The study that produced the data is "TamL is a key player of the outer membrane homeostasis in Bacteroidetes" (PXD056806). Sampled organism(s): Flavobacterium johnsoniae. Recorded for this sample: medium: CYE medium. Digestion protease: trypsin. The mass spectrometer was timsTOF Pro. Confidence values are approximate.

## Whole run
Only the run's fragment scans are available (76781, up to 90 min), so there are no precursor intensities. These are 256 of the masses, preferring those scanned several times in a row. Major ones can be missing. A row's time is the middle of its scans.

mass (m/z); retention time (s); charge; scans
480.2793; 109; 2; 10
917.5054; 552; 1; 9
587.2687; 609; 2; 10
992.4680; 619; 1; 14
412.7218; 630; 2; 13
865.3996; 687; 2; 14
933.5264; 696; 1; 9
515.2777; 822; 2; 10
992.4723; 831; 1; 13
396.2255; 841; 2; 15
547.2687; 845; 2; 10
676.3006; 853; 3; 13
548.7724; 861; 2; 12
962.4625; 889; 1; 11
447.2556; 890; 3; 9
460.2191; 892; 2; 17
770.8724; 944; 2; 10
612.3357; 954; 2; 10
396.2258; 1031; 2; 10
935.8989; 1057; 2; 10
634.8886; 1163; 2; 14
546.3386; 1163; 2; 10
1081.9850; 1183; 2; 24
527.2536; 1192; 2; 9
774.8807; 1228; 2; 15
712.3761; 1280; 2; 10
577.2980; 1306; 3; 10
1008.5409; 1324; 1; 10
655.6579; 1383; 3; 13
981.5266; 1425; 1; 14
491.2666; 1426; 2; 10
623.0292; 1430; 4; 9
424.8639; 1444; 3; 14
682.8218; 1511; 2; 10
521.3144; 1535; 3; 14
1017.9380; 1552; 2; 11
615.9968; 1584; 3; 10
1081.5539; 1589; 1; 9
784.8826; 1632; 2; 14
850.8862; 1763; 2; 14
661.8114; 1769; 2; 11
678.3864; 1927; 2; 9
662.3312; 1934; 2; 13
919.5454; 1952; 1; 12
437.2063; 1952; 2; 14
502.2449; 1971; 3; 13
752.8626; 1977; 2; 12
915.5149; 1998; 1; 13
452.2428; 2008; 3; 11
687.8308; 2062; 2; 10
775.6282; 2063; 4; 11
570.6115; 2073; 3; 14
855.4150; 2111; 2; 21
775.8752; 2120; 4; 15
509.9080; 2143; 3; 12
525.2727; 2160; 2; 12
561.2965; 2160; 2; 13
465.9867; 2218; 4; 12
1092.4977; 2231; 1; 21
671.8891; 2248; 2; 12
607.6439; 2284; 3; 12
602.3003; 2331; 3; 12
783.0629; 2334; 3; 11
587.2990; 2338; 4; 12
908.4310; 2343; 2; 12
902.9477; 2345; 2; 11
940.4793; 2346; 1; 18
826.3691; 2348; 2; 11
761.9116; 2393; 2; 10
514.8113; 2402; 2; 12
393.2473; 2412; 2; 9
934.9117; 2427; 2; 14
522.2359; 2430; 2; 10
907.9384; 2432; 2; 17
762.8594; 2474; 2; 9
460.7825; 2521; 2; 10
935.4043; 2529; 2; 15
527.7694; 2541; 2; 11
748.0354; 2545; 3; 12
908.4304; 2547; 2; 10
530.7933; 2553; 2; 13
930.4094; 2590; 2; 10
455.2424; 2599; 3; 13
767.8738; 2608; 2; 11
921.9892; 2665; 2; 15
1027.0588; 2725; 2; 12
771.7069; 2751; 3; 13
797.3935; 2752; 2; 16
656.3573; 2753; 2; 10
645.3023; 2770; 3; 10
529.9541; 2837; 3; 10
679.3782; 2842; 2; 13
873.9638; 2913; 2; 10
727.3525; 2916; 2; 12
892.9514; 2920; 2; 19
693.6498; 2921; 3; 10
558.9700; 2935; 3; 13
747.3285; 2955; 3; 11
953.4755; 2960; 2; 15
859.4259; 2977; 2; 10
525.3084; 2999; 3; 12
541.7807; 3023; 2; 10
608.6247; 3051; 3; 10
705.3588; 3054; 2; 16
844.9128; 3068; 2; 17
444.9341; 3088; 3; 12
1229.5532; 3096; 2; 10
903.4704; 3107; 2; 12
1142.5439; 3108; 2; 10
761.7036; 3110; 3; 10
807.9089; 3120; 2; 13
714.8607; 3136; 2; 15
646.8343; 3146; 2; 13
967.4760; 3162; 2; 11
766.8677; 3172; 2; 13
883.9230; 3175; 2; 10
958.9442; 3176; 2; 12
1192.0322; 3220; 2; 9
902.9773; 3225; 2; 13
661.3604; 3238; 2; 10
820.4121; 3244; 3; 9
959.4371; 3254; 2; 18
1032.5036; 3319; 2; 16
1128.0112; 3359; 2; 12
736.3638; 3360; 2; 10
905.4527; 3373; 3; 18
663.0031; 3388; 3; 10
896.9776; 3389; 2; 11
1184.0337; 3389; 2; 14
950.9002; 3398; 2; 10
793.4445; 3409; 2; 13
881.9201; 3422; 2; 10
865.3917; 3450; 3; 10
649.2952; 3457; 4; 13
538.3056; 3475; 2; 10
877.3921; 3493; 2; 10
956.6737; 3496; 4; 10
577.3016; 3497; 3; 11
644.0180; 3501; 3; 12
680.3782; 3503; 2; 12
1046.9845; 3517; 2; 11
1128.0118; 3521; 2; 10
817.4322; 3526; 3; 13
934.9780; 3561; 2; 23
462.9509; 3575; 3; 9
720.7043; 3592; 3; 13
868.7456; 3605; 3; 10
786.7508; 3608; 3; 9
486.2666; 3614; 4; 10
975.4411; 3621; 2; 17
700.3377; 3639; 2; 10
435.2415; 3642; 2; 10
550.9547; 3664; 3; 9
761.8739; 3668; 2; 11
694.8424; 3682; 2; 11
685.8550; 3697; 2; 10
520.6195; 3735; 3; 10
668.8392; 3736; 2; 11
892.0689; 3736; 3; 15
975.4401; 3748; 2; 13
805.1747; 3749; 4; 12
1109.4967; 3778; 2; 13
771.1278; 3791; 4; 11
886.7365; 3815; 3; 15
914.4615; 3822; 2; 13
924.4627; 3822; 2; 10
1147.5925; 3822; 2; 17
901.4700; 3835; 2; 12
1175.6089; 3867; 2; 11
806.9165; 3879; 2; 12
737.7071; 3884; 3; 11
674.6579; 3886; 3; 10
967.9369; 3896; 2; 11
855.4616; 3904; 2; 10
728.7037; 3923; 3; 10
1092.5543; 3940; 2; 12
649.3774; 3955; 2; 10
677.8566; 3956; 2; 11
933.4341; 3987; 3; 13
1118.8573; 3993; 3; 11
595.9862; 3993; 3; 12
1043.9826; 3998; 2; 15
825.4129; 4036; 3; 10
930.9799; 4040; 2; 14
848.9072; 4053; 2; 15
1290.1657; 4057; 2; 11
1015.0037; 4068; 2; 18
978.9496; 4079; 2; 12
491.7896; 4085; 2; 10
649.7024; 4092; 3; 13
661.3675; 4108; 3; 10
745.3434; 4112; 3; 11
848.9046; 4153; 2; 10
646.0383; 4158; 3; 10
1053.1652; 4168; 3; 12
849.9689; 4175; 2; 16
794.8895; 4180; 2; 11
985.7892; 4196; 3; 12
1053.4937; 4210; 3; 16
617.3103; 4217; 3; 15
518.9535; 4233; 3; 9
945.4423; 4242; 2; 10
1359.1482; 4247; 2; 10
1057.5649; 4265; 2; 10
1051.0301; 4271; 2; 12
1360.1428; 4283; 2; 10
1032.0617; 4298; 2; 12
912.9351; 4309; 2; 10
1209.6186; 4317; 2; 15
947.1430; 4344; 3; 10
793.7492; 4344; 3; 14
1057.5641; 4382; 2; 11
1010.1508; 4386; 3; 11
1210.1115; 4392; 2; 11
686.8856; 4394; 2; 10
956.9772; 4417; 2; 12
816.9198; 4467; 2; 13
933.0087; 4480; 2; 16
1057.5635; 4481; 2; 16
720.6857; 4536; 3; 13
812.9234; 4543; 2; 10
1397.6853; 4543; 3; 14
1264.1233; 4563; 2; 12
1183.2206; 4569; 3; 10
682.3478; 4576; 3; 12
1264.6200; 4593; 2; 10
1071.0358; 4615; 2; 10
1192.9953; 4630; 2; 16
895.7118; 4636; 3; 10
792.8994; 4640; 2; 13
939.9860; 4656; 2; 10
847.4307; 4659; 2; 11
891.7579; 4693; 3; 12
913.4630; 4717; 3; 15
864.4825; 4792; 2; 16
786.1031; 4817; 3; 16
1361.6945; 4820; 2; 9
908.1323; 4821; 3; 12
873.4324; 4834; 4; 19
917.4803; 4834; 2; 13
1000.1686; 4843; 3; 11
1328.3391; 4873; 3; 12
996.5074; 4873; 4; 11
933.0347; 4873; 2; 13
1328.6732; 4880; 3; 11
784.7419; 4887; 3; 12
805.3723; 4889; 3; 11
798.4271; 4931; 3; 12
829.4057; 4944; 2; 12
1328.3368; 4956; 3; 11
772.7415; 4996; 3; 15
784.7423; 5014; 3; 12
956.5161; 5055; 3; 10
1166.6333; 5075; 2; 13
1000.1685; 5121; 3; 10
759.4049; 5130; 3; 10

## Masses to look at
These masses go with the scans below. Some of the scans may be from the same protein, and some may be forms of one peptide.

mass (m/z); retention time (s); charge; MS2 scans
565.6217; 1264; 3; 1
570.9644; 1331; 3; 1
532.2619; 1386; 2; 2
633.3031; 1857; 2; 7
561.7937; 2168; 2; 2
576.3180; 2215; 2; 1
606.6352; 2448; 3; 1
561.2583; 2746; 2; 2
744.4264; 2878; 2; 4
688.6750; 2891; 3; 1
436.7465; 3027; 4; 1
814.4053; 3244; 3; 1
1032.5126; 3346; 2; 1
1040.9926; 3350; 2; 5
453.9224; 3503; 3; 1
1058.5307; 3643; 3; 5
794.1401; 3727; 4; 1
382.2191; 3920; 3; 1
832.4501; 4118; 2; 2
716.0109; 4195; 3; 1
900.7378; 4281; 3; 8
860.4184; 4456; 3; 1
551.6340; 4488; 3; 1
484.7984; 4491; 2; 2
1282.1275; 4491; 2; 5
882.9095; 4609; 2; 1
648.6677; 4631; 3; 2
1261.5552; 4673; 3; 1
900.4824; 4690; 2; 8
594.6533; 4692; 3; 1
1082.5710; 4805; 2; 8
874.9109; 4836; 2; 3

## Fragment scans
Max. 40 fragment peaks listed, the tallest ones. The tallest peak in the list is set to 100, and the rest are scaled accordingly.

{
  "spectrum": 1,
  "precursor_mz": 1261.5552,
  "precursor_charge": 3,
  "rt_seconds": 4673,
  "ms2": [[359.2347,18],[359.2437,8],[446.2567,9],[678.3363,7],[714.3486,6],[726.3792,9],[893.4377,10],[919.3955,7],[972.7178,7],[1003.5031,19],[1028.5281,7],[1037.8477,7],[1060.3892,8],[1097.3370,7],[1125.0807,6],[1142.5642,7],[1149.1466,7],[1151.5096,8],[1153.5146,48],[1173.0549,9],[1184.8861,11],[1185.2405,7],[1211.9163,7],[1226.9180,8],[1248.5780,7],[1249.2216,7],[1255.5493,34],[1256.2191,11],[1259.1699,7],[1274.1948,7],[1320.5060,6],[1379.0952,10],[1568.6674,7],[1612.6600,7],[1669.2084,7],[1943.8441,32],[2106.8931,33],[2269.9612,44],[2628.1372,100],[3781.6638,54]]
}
Best match: VM[+15.9949]TINSSYDQPFNYYGGSGTDDTSYGGYFGYALR, 0.60; or anything else, 0.40
Marked peaks:
2628.1372: y24
2269.9612: y21
1255.5493: p-18^3
2106.8931: y20
1943.8441: y19
1003.5031: y9
726.3792: y6
359.2437: y3

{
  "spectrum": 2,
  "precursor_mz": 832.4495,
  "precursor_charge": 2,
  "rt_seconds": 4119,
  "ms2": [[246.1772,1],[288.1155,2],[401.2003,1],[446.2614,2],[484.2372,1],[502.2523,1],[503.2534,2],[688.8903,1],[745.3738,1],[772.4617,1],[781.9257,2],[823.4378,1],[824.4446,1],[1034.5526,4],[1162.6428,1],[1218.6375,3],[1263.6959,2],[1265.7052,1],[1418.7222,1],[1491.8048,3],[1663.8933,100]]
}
Best match: TADITKDFNVIAEVK, 0.99
Marked peaks:
1663.8933: p
1034.5526: y9
1491.8048: y13
1218.6375: b11
288.1155: b3
781.9257: y14^2
446.2614: y4
1263.6959: y11
502.2523: b5
745.3738: b7
688.8903: y12^2
401.2003: b4
484.2372: b5-18
1162.6428: y10
772.4617: y7
823.4378: p-18^2
246.1772: y2
1418.7222: b13

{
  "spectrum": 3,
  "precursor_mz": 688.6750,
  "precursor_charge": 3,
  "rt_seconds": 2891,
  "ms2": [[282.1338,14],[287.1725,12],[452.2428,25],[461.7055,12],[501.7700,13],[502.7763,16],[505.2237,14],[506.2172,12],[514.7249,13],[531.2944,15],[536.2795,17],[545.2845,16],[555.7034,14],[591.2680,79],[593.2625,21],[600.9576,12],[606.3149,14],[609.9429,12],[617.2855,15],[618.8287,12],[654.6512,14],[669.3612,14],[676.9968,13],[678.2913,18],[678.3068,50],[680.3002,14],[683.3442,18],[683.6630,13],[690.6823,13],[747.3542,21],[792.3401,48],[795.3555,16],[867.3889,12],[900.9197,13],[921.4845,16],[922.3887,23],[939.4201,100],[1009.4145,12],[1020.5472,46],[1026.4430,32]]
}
Best match: ALQGTTPGVNVSFNSGNMNR, 0.90
Marked peaks:
939.4201: y8
591.2680: y5
792.3401: y7
1020.5472: b11-18
1026.4430: y9
922.3887: y8-17
678.2913: y6
921.4845: b10-18
669.3612: b7
867.3889: y17-18^2
1009.4145: y9-17

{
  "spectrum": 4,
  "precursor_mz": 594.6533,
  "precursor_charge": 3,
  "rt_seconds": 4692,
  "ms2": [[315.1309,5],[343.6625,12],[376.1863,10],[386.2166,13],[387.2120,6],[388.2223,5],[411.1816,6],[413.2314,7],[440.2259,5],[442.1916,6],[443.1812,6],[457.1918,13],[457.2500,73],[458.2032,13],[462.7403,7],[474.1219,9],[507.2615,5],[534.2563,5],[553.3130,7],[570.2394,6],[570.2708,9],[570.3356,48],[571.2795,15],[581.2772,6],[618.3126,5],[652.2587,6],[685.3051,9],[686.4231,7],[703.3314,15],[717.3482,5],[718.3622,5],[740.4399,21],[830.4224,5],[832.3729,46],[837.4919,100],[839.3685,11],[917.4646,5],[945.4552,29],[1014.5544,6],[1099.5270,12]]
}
Best match: FLDPTEEIPGLIAAGT[-18.0106]R, 0.85; or anything else, 0.15
Marked peaks:
837.4919: y9
457.2500: y5
570.3356: y6
832.3729: b7
945.4552: b8
740.4399: y8
703.3314: b6
386.2166: y4
457.1918: PTEE internal
1099.5270: b10
376.1863: b3
553.3130: y6-17
917.4646: a8
440.2259: y5-17

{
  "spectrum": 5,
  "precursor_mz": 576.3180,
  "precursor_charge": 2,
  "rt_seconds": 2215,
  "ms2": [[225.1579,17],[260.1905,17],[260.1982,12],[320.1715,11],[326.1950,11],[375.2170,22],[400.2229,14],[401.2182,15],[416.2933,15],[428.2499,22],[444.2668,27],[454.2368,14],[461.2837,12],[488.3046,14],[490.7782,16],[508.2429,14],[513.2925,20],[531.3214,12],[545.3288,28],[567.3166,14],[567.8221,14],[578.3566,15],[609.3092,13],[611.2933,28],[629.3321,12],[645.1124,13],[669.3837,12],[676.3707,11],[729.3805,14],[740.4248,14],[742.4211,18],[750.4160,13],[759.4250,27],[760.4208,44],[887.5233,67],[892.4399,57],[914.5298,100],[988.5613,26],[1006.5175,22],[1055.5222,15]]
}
Best match: YTKDVGIDIK, 0.99
Marked peaks:
887.5233: y8
892.4399: b8
545.3288: y5
444.2668: y8^2
759.4250: y7
988.5613: y9
375.2170: y3
567.8221: p-18^2 M+1
508.2429: b4
488.3046: y4
567.3166: p-18^2
260.1982: y2

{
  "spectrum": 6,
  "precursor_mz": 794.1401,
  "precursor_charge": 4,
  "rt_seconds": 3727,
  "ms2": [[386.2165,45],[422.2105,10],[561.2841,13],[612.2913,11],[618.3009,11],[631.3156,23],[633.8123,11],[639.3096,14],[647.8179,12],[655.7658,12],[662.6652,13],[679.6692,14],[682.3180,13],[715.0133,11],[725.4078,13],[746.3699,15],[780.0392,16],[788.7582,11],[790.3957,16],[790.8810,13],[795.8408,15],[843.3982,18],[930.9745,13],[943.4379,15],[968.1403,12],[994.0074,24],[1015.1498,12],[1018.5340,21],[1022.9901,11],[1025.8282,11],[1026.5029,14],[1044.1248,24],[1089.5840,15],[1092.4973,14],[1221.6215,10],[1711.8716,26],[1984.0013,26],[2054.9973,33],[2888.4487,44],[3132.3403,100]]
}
Best match: VWDANKELYASNALQTTHNLSAQGN[+0.9840]LGEK, 0.30; or anything else, 0.70
Marked peaks:
2888.4487: y27
2054.9973: y20
1984.0013: y19
1711.8716: y16
843.3982: b7
746.3699: y7
639.3096: b11^2
561.2841: y5
790.8810: y15-18^2
618.3009: y6
1221.6215: y23-18^2
422.2105: b7^2

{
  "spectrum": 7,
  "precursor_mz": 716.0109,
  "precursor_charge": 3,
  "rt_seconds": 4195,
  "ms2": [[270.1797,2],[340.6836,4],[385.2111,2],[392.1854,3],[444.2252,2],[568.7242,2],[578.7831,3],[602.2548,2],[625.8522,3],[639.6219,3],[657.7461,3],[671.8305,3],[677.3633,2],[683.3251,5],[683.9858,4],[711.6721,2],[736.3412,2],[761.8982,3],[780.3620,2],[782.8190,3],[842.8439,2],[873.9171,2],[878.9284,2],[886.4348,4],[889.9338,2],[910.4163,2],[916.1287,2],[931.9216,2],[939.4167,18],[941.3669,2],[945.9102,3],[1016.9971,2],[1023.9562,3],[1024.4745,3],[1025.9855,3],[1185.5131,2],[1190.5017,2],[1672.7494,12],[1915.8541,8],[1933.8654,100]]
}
Best match: VLGGFNSEWQDFSRNYAR, 0.90
Marked peaks:
1933.8654: y16
1672.7494: y13
1915.8541: y16-18
1023.9562: y17^2
392.1854: y3-17
578.7831: y9^2
671.8305: y10^2
910.4163: y14^2
736.3412: y11^2
270.1797: b3

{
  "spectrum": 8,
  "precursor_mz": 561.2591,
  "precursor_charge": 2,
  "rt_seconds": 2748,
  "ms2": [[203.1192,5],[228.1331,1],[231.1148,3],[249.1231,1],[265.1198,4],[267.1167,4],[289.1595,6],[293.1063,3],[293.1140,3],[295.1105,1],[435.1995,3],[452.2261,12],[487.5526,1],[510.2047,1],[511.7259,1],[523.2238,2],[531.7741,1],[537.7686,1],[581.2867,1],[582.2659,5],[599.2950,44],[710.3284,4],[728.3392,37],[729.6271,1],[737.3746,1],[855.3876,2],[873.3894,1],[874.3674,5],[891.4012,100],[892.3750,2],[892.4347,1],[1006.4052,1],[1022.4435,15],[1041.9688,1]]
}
Best match: VMYEFYNR, 0.99
Marked peaks:
891.4012: y6
599.2950: y4
728.3392: y5
1022.4435: y7
452.2261: y3
289.1595: y2
874.3674: y6-17
203.1192: a2
582.2659: y4-17
265.1198: YE-28 internal
267.1167: MY-28 internal
710.3284: y5-18
231.1148: b2
435.1995: y3-17
293.1140: YE internal
523.2238: b4
581.2867: y4-18
873.3894: y6-18
295.1105: MY internal
511.7259: y7^2

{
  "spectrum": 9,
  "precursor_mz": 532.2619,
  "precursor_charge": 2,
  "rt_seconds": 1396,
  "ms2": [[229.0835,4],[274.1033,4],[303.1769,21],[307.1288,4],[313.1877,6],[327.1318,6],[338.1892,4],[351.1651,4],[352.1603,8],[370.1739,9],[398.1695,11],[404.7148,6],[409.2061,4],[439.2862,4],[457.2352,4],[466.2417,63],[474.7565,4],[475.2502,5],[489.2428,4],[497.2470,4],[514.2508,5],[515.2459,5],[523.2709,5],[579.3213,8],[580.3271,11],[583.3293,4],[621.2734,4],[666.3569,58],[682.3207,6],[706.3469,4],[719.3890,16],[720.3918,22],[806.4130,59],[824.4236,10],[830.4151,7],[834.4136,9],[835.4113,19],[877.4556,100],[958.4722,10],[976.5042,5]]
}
Best match: DAAS[-18.0106]ASIYGAR, 0.35; or DAASAS[-18.0106]IYGAR, 0.10; or anything else, 0.55
Marked peaks for the leading candidate:
877.4556: y9
466.2417: y4
806.4130: y8
666.3569: y6
303.1769: y3
719.3890: y7-18
398.1695: b5
370.1739: a5
579.3213: y5
327.1318: b4
474.7565: y10^2

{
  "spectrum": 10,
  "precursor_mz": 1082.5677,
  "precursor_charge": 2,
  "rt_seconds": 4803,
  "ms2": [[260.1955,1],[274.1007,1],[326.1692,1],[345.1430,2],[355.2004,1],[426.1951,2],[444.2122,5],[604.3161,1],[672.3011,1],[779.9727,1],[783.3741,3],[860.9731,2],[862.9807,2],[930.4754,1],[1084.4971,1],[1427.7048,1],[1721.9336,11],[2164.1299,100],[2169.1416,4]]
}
Best match: TDGAVPEIFGANYNTLLAGIK, 0.90
Marked peaks:
2164.1299: p
444.2122: b5
783.3741: b8
426.1951: b5-18
860.9731: y16^2
345.1430: b4
274.1007: b3
260.1955: y2

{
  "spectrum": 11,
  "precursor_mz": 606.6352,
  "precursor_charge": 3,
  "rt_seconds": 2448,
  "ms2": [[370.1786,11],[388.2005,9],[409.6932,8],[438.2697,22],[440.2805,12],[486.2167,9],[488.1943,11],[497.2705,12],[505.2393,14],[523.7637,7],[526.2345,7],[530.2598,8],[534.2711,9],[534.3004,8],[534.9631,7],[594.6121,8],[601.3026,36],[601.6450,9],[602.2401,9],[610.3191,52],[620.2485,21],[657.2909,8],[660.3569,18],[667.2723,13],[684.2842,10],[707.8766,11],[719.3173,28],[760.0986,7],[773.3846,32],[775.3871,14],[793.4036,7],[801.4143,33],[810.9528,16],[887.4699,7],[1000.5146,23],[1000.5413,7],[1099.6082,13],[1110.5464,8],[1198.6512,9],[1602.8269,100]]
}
Best match: SESTTNVVNIYGN[+0.9840]YKK, 0.85; or anything else, 0.15
Marked peaks:
610.3191: y5
801.4143: y14^2
773.3846: y6
719.3173: b7
1000.5146: y8
438.2697: y3
620.2485: b6
488.1943: b5-18
602.2401: b6-18
1198.6512: y10

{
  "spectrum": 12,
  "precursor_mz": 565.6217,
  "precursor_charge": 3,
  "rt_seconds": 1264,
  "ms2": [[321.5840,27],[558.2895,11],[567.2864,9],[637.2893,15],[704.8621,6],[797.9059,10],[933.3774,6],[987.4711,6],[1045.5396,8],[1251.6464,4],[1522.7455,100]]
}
Best match: TAGGYISNASRNENIK, 0.60; or anything else, 0.40
Marked peaks:
1522.7455: y14
1045.5396: y9
704.8621: y12^2

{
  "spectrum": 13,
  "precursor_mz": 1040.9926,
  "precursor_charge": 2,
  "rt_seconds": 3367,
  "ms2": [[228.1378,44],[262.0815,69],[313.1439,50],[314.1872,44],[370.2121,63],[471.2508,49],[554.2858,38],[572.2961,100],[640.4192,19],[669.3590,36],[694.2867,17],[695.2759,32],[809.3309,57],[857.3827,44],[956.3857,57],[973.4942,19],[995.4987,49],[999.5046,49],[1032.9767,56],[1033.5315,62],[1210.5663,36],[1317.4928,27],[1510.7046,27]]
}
Best match: ALQGTTPGVNVSFNSGN[+0.9840]M[+15.9949]NR, 0.45; or ALQGTTPGVNVSFNSGNM[+15.9949]N[+0.9840]R, 0.25; or ALQGTTPGVNVSFN[+0.9840]SGNM[+15.9949]NR, 0.10; or anything else, 0.20
Marked peaks for the leading candidate:
572.2961: b6
370.2121: b4
809.3309: y7
956.3857: y8
471.2508: b5
554.2858: b6-18
669.3590: b7
695.2759: y6

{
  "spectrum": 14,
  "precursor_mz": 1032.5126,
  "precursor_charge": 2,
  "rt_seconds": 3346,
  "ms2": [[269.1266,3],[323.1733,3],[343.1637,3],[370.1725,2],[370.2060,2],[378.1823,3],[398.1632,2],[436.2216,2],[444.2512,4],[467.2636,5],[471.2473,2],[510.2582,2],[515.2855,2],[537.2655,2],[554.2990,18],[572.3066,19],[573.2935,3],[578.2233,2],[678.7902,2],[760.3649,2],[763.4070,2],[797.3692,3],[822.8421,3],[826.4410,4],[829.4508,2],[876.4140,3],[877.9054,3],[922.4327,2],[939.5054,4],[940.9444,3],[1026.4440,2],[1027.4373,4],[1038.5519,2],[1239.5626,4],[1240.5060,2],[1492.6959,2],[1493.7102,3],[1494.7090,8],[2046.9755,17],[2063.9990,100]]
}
Best match: ALQGTTPGVNVSFNSGNMNR, 0.90
Marked peaks:
2063.9990: p
572.3066: b6
554.2990: b6-18
467.2636: PGVNV internal
939.5054: b10
1239.5626: y11
876.4140: y17^2
1493.7102: y14 M+1
797.3692: y15^2
1026.4440: y9
370.2060: b4
1038.5519: b11
1492.6959: y14
471.2473: b5

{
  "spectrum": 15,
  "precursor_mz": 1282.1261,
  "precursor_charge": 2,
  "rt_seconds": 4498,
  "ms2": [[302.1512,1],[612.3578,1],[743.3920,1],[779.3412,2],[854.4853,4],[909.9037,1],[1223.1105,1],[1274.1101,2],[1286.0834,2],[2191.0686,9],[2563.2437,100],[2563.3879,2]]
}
Best match: GMLAPGITLPGSFGQSAAQTNSGNMR, 0.60; or anything else, 0.40
Marked peaks:
2563.2437: p
2191.0686: y22
854.4853: b9
779.3412: y7
302.1512: b3

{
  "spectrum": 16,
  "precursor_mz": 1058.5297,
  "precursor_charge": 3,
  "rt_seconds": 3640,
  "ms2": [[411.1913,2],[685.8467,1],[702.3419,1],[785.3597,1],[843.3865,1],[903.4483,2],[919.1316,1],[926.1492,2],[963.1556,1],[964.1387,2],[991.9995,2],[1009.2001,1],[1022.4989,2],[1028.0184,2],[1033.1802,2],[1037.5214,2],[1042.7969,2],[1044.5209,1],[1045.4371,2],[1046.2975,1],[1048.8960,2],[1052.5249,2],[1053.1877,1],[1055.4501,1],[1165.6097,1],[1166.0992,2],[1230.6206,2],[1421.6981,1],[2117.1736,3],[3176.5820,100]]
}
Best match: VWDANKELYASN[+0.9840]ALQTTHNLSAQGNLGEK, 0.20; or VWDANKELYASNALQ[+0.9840]TTHNLSAQGNLGEK, 0.15; or VWDANKELYASNALQTTHNLSAQGNLGEK via the M+1 peak, 0.15; or anything else, 0.50
Marked peaks for the leading candidate:
903.4483: y9
1166.0992: y22^2
1028.0184: y20^2
1022.4989: b18^2
1052.5249: p-18^3
1230.6206: y23^2
843.3865: b7

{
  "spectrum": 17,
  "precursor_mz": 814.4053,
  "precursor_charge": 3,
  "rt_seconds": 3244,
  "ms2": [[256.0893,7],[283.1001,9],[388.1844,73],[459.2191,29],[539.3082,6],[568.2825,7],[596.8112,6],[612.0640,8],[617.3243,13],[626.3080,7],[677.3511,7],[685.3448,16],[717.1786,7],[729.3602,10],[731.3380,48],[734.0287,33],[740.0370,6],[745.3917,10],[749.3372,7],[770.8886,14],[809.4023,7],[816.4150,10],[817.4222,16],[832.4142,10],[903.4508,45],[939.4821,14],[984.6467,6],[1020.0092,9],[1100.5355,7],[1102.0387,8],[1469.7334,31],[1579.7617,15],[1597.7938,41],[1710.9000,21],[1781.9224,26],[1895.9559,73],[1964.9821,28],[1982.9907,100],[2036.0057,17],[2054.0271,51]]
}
Best match: ELYAS[-18.0106]NALQTTHNLSAQGNLGEK, 0.30; or ELYASNALQTT[-18.0106]HNLSAQGNLGEK, 0.15; or ELYASNALQT[-18.0106]THNLSAQGNLGEK, 0.15; or E[-18.0106]LYASNALQTTHNLSAQGNLGEK, 0.05; or anything else, 0.35
Marked peaks for the leading candidate:
388.1844: b3-18
1895.9559: y18
731.3380: b7
903.4508: y9
1597.7938: y15
1469.7334: y14
459.2191: b4-18
1964.9821: y19
1781.9224: y17
1710.9000: y16
2036.0057: y20
1579.7617: y15-18
939.4821: y18-18^2
617.3243: y6
745.3917: y7
816.4150: y8

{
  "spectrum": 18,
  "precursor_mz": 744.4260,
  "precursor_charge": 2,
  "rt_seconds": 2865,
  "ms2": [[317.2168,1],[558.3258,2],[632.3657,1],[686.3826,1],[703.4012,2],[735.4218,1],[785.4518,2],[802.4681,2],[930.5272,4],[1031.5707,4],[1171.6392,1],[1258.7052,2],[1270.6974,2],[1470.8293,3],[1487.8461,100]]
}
Best match: KTNLTGAVASIDVAK, 0.99
Marked peaks:
1487.8461: p
1031.5707: y11
930.5272: y10
785.4518: b8
558.3258: b5
802.4681: y8
703.4012: y7
1270.6974: b13
1258.7052: y13
1171.6392: b12
735.4218: p-18^2
632.3657: y6
686.3826: b7
317.2168: y3

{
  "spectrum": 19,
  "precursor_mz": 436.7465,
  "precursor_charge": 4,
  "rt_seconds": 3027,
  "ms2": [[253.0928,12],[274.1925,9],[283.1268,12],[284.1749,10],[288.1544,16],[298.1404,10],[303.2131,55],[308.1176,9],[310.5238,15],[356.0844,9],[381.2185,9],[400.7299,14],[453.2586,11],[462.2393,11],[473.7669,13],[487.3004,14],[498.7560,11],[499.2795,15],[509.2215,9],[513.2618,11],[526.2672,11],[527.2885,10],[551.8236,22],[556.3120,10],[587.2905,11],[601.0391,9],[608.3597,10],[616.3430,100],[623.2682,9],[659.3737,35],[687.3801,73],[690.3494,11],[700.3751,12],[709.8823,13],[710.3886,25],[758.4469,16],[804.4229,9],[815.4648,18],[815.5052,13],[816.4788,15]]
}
Best match: VNLDSLSSLKAPTDKR, 0.90
Marked peaks:
616.3430: y5
687.3801: y6
303.2131: y2
551.8236: y10^2
815.4648: y7
288.1544: SLS internal
700.3751: y13-18^2
608.3597: y11^2
556.3120: b11-17^2

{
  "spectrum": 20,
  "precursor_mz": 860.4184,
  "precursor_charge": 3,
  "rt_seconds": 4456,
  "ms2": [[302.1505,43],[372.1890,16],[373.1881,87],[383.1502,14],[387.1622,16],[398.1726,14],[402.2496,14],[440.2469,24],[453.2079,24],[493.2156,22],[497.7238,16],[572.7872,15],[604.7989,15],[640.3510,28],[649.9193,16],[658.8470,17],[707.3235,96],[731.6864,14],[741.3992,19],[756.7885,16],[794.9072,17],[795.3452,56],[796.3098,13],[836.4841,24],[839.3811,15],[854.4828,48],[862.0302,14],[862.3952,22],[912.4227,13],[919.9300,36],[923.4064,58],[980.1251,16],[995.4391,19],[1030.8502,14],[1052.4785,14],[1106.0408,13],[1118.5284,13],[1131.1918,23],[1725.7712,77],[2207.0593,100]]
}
Best match: GMLAPGITLPGSFGQSAAQTNSGNM[+15.9949]R, 0.90
Marked peaks:
2207.0593: y22
373.1881: b4
1725.7712: y17
923.4064: y8
795.3452: y7
854.4828: b9
919.9300: y18^2
640.3510: b7
493.2156: y4
741.3992: b8
372.1890: AAQT internal
497.7238: y9^2
398.1726: y7^2

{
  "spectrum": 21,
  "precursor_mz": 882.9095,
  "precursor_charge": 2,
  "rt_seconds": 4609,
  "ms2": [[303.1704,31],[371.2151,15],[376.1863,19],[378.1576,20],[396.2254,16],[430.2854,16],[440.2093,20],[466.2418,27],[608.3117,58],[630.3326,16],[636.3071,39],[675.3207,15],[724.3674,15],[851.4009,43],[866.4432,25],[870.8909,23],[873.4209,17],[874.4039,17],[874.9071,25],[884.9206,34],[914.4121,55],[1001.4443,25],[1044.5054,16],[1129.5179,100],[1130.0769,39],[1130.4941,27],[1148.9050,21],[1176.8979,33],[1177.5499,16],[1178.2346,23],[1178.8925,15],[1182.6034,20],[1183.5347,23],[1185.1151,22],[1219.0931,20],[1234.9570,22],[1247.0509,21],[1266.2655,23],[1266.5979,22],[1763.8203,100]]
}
Best match: IFDM[+15.9949]LGASFDWYQR, 0.90
Marked peaks:
1129.5179: y9
608.3117: a5
914.4121: y6
851.4009: b8
636.3071: b5
466.2418: y3
874.9071: p-17^2 M+1
1001.4443: y7
376.1863: b3
874.4039: p-17^2
675.3207: b6-18

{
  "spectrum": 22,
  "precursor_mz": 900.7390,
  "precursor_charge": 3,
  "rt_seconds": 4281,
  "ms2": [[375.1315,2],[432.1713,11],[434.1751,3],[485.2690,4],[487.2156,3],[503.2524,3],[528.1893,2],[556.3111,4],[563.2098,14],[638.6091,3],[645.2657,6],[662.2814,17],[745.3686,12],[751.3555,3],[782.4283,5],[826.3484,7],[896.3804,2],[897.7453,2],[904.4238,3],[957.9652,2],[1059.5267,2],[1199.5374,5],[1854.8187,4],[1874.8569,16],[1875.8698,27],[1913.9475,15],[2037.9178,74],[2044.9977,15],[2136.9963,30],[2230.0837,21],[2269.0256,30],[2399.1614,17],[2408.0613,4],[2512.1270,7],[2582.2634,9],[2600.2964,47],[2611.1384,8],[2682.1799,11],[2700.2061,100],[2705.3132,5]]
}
Best match: TSNEMVYGEDWEIKN[+0.9840]GTPYFYR, 0.45; or anything else, 0.55
Marked peaks:
2700.2061: p
2269.0256: y18
1875.8698: y15
662.2814: b6
563.2098: b5
745.3686: y5
432.1713: b4
2512.1270: y20
645.2657: b6-17
1199.5374: y19^2
375.1315: NEM internal

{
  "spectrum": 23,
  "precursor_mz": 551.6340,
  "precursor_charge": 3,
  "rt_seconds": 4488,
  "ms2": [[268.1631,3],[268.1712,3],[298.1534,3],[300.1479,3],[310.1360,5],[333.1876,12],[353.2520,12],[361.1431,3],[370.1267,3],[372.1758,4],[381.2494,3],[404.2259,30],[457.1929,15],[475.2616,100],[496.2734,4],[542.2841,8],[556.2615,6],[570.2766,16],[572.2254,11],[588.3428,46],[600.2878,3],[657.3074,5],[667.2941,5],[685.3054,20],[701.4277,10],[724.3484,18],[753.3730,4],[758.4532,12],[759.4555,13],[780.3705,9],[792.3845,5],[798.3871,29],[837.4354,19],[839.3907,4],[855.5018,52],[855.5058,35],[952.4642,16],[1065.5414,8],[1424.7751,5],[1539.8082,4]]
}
Best match: LDPTEEIPGLIAAGTR, 0.99
Marked peaks:
475.2616: y5
588.3428: y6
855.5058: y9
404.2259: y4
798.3871: b7
685.3054: b6
952.4642: b9
570.2766: PTEEI internal
457.1929: PTEE internal
333.1876: y3
758.4532: y8
701.4277: y7
780.3705: b7-18
1065.5414: b10
556.2615: b5
657.3074: a6
667.2941: b6-18
1424.7751: y14
372.1758: EEI internal
1539.8082: y15
381.2494: IPGL internal
268.1631: IPG internal

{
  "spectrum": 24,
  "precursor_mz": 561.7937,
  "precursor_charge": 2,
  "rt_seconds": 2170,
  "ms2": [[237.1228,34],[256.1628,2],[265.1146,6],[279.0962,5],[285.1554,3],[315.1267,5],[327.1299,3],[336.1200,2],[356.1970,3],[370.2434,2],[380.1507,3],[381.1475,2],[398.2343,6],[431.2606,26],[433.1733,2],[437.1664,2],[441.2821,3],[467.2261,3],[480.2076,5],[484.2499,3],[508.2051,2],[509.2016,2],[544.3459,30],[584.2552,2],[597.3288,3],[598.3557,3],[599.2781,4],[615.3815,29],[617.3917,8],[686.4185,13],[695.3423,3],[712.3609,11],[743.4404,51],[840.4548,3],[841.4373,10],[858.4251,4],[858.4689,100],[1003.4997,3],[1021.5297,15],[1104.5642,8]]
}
Best match: TYDGAAIGNLK, 0.99
Marked peaks:
858.4689: y9
743.4404: y8
237.1228: a2
544.3459: y5
615.3815: y6
431.2606: y4
1021.5297: y10
686.4185: y7
841.4373: y9-17
265.1146: b2
279.0962: YD internal
480.2076: a5
285.1554: IGN internal
840.4548: y9-18
598.3557: y6-17
336.1200: YDG internal
508.2051: b5
437.1664: b4

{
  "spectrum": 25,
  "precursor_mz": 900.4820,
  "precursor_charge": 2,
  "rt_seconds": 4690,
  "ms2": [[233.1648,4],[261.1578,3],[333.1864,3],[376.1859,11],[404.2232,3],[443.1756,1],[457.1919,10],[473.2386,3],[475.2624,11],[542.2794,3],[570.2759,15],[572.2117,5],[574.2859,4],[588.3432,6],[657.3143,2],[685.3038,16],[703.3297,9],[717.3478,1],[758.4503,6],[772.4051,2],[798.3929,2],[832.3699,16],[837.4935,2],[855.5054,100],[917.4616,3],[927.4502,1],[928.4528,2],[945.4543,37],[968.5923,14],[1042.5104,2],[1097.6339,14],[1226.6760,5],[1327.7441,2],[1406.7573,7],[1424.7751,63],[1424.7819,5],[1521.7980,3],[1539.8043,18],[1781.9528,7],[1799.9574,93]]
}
Against scan 4, this peptide measures about 18.01 Da heavier. The peaks in common include that scan's b3, b6, b7 and b8. Shifted by that mass: that scan's y4 to 404.2232, y5 to 475.2624, y6 to 588.3432, y8 to 758.4503, y9 to 855.5054.
Best match: FLDPTEEIPGLIAAGTR, 0.99
Marked peaks:
855.5054: y9
1799.9574: p
1424.7751: y14
945.4543: b8
1539.8043: y15
832.3699: b7
570.2759: PTEEI internal
1097.6339: y11
968.5923: y10
376.1859: b3
475.2624: y5
457.1919: PTEE internal
703.3297: b6
1406.7573: y14-18
758.4503: y8
588.3432: y6
1226.6760: y12
233.1648: a2
574.2859: b5
1521.7980: y15-18
333.1864: y3
473.2386: b4
261.1578: b2
917.4616: a8
404.2232: y4
837.4935: y9-18
1042.5104: b9
927.4502: b8-18
443.1756: DPTE internal

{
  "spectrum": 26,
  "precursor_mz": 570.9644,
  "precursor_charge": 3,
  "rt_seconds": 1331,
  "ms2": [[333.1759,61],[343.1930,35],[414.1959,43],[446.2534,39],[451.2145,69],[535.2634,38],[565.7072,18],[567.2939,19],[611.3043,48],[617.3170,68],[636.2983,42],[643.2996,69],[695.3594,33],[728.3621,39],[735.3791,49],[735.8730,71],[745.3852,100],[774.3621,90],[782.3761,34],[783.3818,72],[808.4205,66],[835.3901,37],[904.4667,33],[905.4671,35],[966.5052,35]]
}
Best match: LQTTHNLSAQGNLGEK, 0.99
Marked peaks:
745.3852: y7
774.3621: b15-17^2
617.3170: y6
808.4205: b7
333.1759: y3
735.3791: y14^2
414.1959: NLGE internal
446.2534: y4
728.3621: y7-17
343.1930: b3
966.5052: b9
695.3594: b6
567.2939: b11-18^2

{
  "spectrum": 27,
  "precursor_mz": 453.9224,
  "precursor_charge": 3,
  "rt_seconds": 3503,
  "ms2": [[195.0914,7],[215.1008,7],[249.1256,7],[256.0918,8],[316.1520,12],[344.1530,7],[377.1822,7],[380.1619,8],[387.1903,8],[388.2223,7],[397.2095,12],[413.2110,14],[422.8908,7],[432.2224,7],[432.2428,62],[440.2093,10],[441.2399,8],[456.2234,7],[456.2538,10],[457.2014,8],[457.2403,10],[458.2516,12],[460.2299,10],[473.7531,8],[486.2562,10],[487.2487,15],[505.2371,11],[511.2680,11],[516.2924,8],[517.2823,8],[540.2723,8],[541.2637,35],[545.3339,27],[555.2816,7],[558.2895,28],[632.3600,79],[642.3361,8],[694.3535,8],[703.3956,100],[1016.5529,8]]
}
Compared with scan 18, the neutral mass is about 128.09 Da lighter. Recurring here: that scan's y6 and y7. Moved by the same mass: scan 18's b7 to 558.2895 (b6 here).
Best match: TNLTGAVASIDVAK, 0.99
Marked peaks:
703.3956: y7
632.3600: y6
432.2428: y4
541.2637: b6-17
558.2895: b6
545.3339: y5
487.2487: b5
413.2110: b4-17
316.1520: SID internal
516.2924: y11^2
540.2723: b6-18
215.1008: DV internal

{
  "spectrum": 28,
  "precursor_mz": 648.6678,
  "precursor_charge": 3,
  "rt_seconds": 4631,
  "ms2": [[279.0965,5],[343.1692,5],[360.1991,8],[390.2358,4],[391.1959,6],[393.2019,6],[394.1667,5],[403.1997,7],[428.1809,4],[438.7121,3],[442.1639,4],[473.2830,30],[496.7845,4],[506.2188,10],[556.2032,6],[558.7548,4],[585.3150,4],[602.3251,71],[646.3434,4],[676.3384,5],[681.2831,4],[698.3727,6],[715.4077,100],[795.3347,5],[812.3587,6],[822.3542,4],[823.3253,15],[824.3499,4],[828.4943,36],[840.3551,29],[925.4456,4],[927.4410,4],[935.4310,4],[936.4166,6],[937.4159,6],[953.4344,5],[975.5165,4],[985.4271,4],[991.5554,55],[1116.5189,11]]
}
Best match: LNYDYNGIYLLELNAR, 0.99
Marked peaks:
715.4077: y6
602.3251: y5
991.5554: y8
828.4943: y7
473.2830: y4
840.3551: b7
823.3253: b7-17
506.2188: b4
360.1991: y3
556.2032: NYDY internal
391.1959: b3
937.4159: b8-17 M+1
936.4166: b8-17
812.3587: a7
343.1692: y3-17
953.4344: b8
279.0965: YD internal
935.4310: b8-18
442.1639: YDY internal
925.4456: a8
390.2358: IYL internal

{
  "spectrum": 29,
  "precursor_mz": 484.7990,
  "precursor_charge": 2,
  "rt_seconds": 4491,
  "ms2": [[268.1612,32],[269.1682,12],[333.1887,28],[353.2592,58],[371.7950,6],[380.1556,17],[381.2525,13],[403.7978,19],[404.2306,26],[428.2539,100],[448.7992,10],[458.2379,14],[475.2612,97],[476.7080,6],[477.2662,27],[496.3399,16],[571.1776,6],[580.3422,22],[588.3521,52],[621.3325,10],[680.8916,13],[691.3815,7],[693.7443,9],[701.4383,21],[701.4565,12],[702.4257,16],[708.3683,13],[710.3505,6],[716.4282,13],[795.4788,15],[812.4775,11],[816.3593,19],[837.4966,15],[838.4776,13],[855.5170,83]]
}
Against scan 23, this peptide measures about 684.30 Da lighter. Recurring here: scan 23's y3, y4, y5, y6, y7 and y9. Moved by the same mass: scan 23's b9 to 268.1612 (b3 here), b10 to 381.2525 (b4 here).
Best match: IPGLIAAGTR, 0.99
Marked peaks:
428.2539: y9^2
475.2612: y5
855.5170: y9
353.2592: a4
588.3521: y6
268.1612: b3
333.1887: y3
404.2306: y4
701.4383: y7
837.4966: y9-18
458.2379: y5-17
838.4776: y9-17
381.2525: b4

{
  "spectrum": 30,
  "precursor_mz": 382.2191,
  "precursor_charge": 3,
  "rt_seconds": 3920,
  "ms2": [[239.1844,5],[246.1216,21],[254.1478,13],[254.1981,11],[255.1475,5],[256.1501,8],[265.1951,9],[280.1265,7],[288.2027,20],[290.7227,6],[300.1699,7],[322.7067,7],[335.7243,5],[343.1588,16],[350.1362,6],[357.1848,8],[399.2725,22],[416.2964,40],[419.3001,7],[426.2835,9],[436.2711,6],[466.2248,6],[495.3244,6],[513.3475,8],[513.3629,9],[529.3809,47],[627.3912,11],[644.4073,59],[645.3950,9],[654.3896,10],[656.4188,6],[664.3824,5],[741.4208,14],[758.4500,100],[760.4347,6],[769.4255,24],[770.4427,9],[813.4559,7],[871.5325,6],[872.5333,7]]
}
Best match: SWLNDLKLR, 0.99
Marked peaks:
758.4500: y6
644.4073: y5
529.3809: y4
416.2964: y3
399.2725: y3-17
246.1216: a2
288.2027: y2
343.1588: LND internal
741.4208: y6-17
265.1951: y4^2
300.1699: WL internal
872.5333: y7 M+1
322.7067: y5^2
871.5325: y7
436.2711: y7^2

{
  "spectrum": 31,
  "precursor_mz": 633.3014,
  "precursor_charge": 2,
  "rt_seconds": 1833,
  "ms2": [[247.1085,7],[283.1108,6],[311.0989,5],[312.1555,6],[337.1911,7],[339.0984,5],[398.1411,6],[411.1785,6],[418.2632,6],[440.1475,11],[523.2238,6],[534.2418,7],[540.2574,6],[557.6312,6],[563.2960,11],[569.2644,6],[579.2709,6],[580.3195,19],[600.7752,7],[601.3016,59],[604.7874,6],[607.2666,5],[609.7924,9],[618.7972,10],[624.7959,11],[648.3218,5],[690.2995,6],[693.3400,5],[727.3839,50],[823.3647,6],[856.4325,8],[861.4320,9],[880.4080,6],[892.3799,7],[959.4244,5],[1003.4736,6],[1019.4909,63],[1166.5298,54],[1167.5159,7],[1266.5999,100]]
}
Best match: VM[+15.9949]YEFYNRK, 0.99
Marked peaks:
1019.4909: y7
601.3016: p-64^2
1166.5298: y8
727.3839: y5
580.3195: y4
563.2960: y4-17
440.1475: M[+15.9949]YE internal
624.7959: p-17^2
856.4325: y6
247.1085: b2

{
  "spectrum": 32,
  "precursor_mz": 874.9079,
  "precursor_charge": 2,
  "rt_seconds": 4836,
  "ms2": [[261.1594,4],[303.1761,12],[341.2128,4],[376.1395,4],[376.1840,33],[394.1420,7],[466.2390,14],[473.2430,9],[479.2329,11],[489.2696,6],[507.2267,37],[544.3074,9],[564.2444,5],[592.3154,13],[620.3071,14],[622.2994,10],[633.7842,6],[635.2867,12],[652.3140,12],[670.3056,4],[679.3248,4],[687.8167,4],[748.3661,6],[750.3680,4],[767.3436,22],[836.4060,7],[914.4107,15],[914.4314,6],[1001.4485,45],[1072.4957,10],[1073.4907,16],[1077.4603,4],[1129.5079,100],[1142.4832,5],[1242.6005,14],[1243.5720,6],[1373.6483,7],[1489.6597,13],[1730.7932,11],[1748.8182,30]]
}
Against scan 21, the neutral mass is about 16.00 Da lighter. The peaks in common include that scan's b3, y3, y6, y7 and y9. Shifted by that mass: scan 21's b5 to 620.3071.
Best match: IFDMLGASFDWYQR, 0.99
Marked peaks:
1129.5079: y9
1001.4485: y7
507.2267: b4
376.1840: b3
767.3436: y5
914.4107: y6
1242.6005: y10
620.3071: b5
466.2390: y3
592.3154: a5
635.2867: y4-17
652.3140: y4
303.1761: y2
479.2329: a4
1072.4957: y8
1373.6483: y11
394.1420: FDM internal
748.3661: b7
261.1594: b2

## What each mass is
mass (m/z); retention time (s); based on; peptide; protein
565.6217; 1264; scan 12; TAGGYISNASRNENIK (uncertain); SusC-like TonB-dependent receptor (A5FAF5), if the peptide is right
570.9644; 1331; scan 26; LQTTHNLSAQGNLGEK; SusC-like TonB-dependent receptor (A5FAF5)
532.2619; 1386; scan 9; DAAS[-18.0106]ASIYGAR (only a guess); SusC-like TonB-dependent receptor (A5FAF5), if the peptide is right
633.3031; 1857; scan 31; VM[+15.9949]YEFYNRK; SusC-like TonB-dependent receptor (A5FAF5)
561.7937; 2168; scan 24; TYDGAAIGNLK; Lipoprotein (A0A1M5H9Y4)
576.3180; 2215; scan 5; YTKDVGIDIK; SusC-like TonB-dependent receptor (A5FAF5)
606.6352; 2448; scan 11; SESTTNVVNIYGN[+0.9840]YKK; SusC-like TonB-dependent receptor (A5FAF5)
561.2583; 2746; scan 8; VMYEFYNR; SusC-like TonB-dependent receptor (A5FAF5)
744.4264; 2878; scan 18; KTNLTGAVASIDVAK; SusC-like TonB-dependent receptor (A5FAF5)
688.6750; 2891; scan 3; ALQGTTPGVNVSFNSGNMNR; SusC-like TonB-dependent receptor (A5FAF5)
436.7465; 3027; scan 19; VNLDSLSSLKAPTDKR; Lipoprotein (A0A1M5H9Y4)
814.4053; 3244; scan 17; ELYAS[-18.0106]NALQTTHNLSAQGNLGEK (only a guess); SusC-like TonB-dependent receptor (A5FAF5), if the peptide is right
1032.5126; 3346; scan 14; ALQGTTPGVNVSFNSGNMNR; SusC-like TonB-dependent receptor (A5FAF5)
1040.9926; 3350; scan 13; ALQGTTPGVNVSFNSGN[+0.9840]M[+15.9949]NR (only a guess); SusC-like TonB-dependent receptor (A5FAF5), if the peptide is right
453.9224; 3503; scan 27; TNLTGAVASIDVAK; SusC-like TonB-dependent receptor (A5FAF5)
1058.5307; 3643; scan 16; VWDANKELYASN[+0.9840]ALQTTHNLSAQGNLGEK (only a guess); SusC-like TonB-dependent receptor (A5FAF5), if the peptide is right
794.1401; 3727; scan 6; VWDANKELYASNALQTTHNLSAQGN[+0.9840]LGEK (only a guess); SusC-like TonB-dependent receptor (A5FAF5), if the peptide is right
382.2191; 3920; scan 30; SWLNDLKLR; SusC-like TonB-dependent receptor (A5FAF5)
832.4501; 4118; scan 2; TADITKDFNVIAEVK; SusC-like TonB-dependent receptor (A5FAF5)
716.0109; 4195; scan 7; VLGGFNSEWQDFSRNYAR; SusC-like TonB-dependent receptor (A5FAF5)
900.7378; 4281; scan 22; TSNEMVYGEDWEIKN[+0.9840]GTPYFYR (only a guess); SusC-like TonB-dependent receptor (A5FAF5), if the peptide is right
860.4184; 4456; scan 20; GMLAPGITLPGSFGQSAAQTNSGNM[+15.9949]R; SusC-like TonB-dependent receptor (A5FAF5)
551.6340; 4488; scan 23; LDPTEEIPGLIAAGTR; SusC-like TonB-dependent receptor (A5FAF5)
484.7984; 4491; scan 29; IPGLIAAGTR; SusC-like TonB-dependent receptor (A5FAF5)
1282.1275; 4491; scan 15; GMLAPGITLPGSFGQSAAQTNSGNMR (uncertain); SusC-like TonB-dependent receptor (A5FAF5), if the peptide is right
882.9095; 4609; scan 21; IFDM[+15.9949]LGASFDWYQR; SusC-like TonB-dependent receptor (A5FAF5)
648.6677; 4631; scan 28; LNYDYNGIYLLELNAR; SusC-like TonB-dependent receptor (A5FAF5)
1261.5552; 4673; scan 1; VM[+15.9949]TINSSYDQPFNYYGGSGTDDTSYGGYFGYALR (uncertain); a variant or close relative of SusC-like TonB-dependent receptor (A5FAF5), if the peptide is right
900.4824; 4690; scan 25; FLDPTEEIPGLIAAGTR; SusC-like TonB-dependent receptor (A5FAF5)
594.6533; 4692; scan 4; FLDPTEEIPGLIAAGT[-18.0106]R; SusC-like TonB-dependent receptor (A5FAF5)
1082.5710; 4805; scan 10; TDGAVPEIFGANYNTLLAGIK; SusC-like TonB-dependent receptor (A5FAF5)
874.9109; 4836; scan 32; IFDMLGASFDWYQR; SusC-like TonB-dependent receptor (A5FAF5)

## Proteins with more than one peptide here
- Scans 2, 3, 4, 5, 7, 8, 10, 11, 14, 18, 20, 21, 23, 25, 26, 27, 28, 29, 30, 31 and 32: 18 peptides of SusC-like TonB-dependent receptor (Fjoh_4814, A5FAF5). These scans cover residues 113-127, 140-159, 253-290, 336-351, 473-496, 538-553, 562-579, 624-639, 675-683, 737-760 and 764-789 of its 1095 residues. Scans 1, 6, 9, 12, 13, 15, 16, 17 and 22 may belong here too.
- Scans 19 and 24: 2 peptides of Lipoprotein (SAMN05444388_101765, A0A1M5H9Y4). These scans cover residues 80-106 of its 141 residues.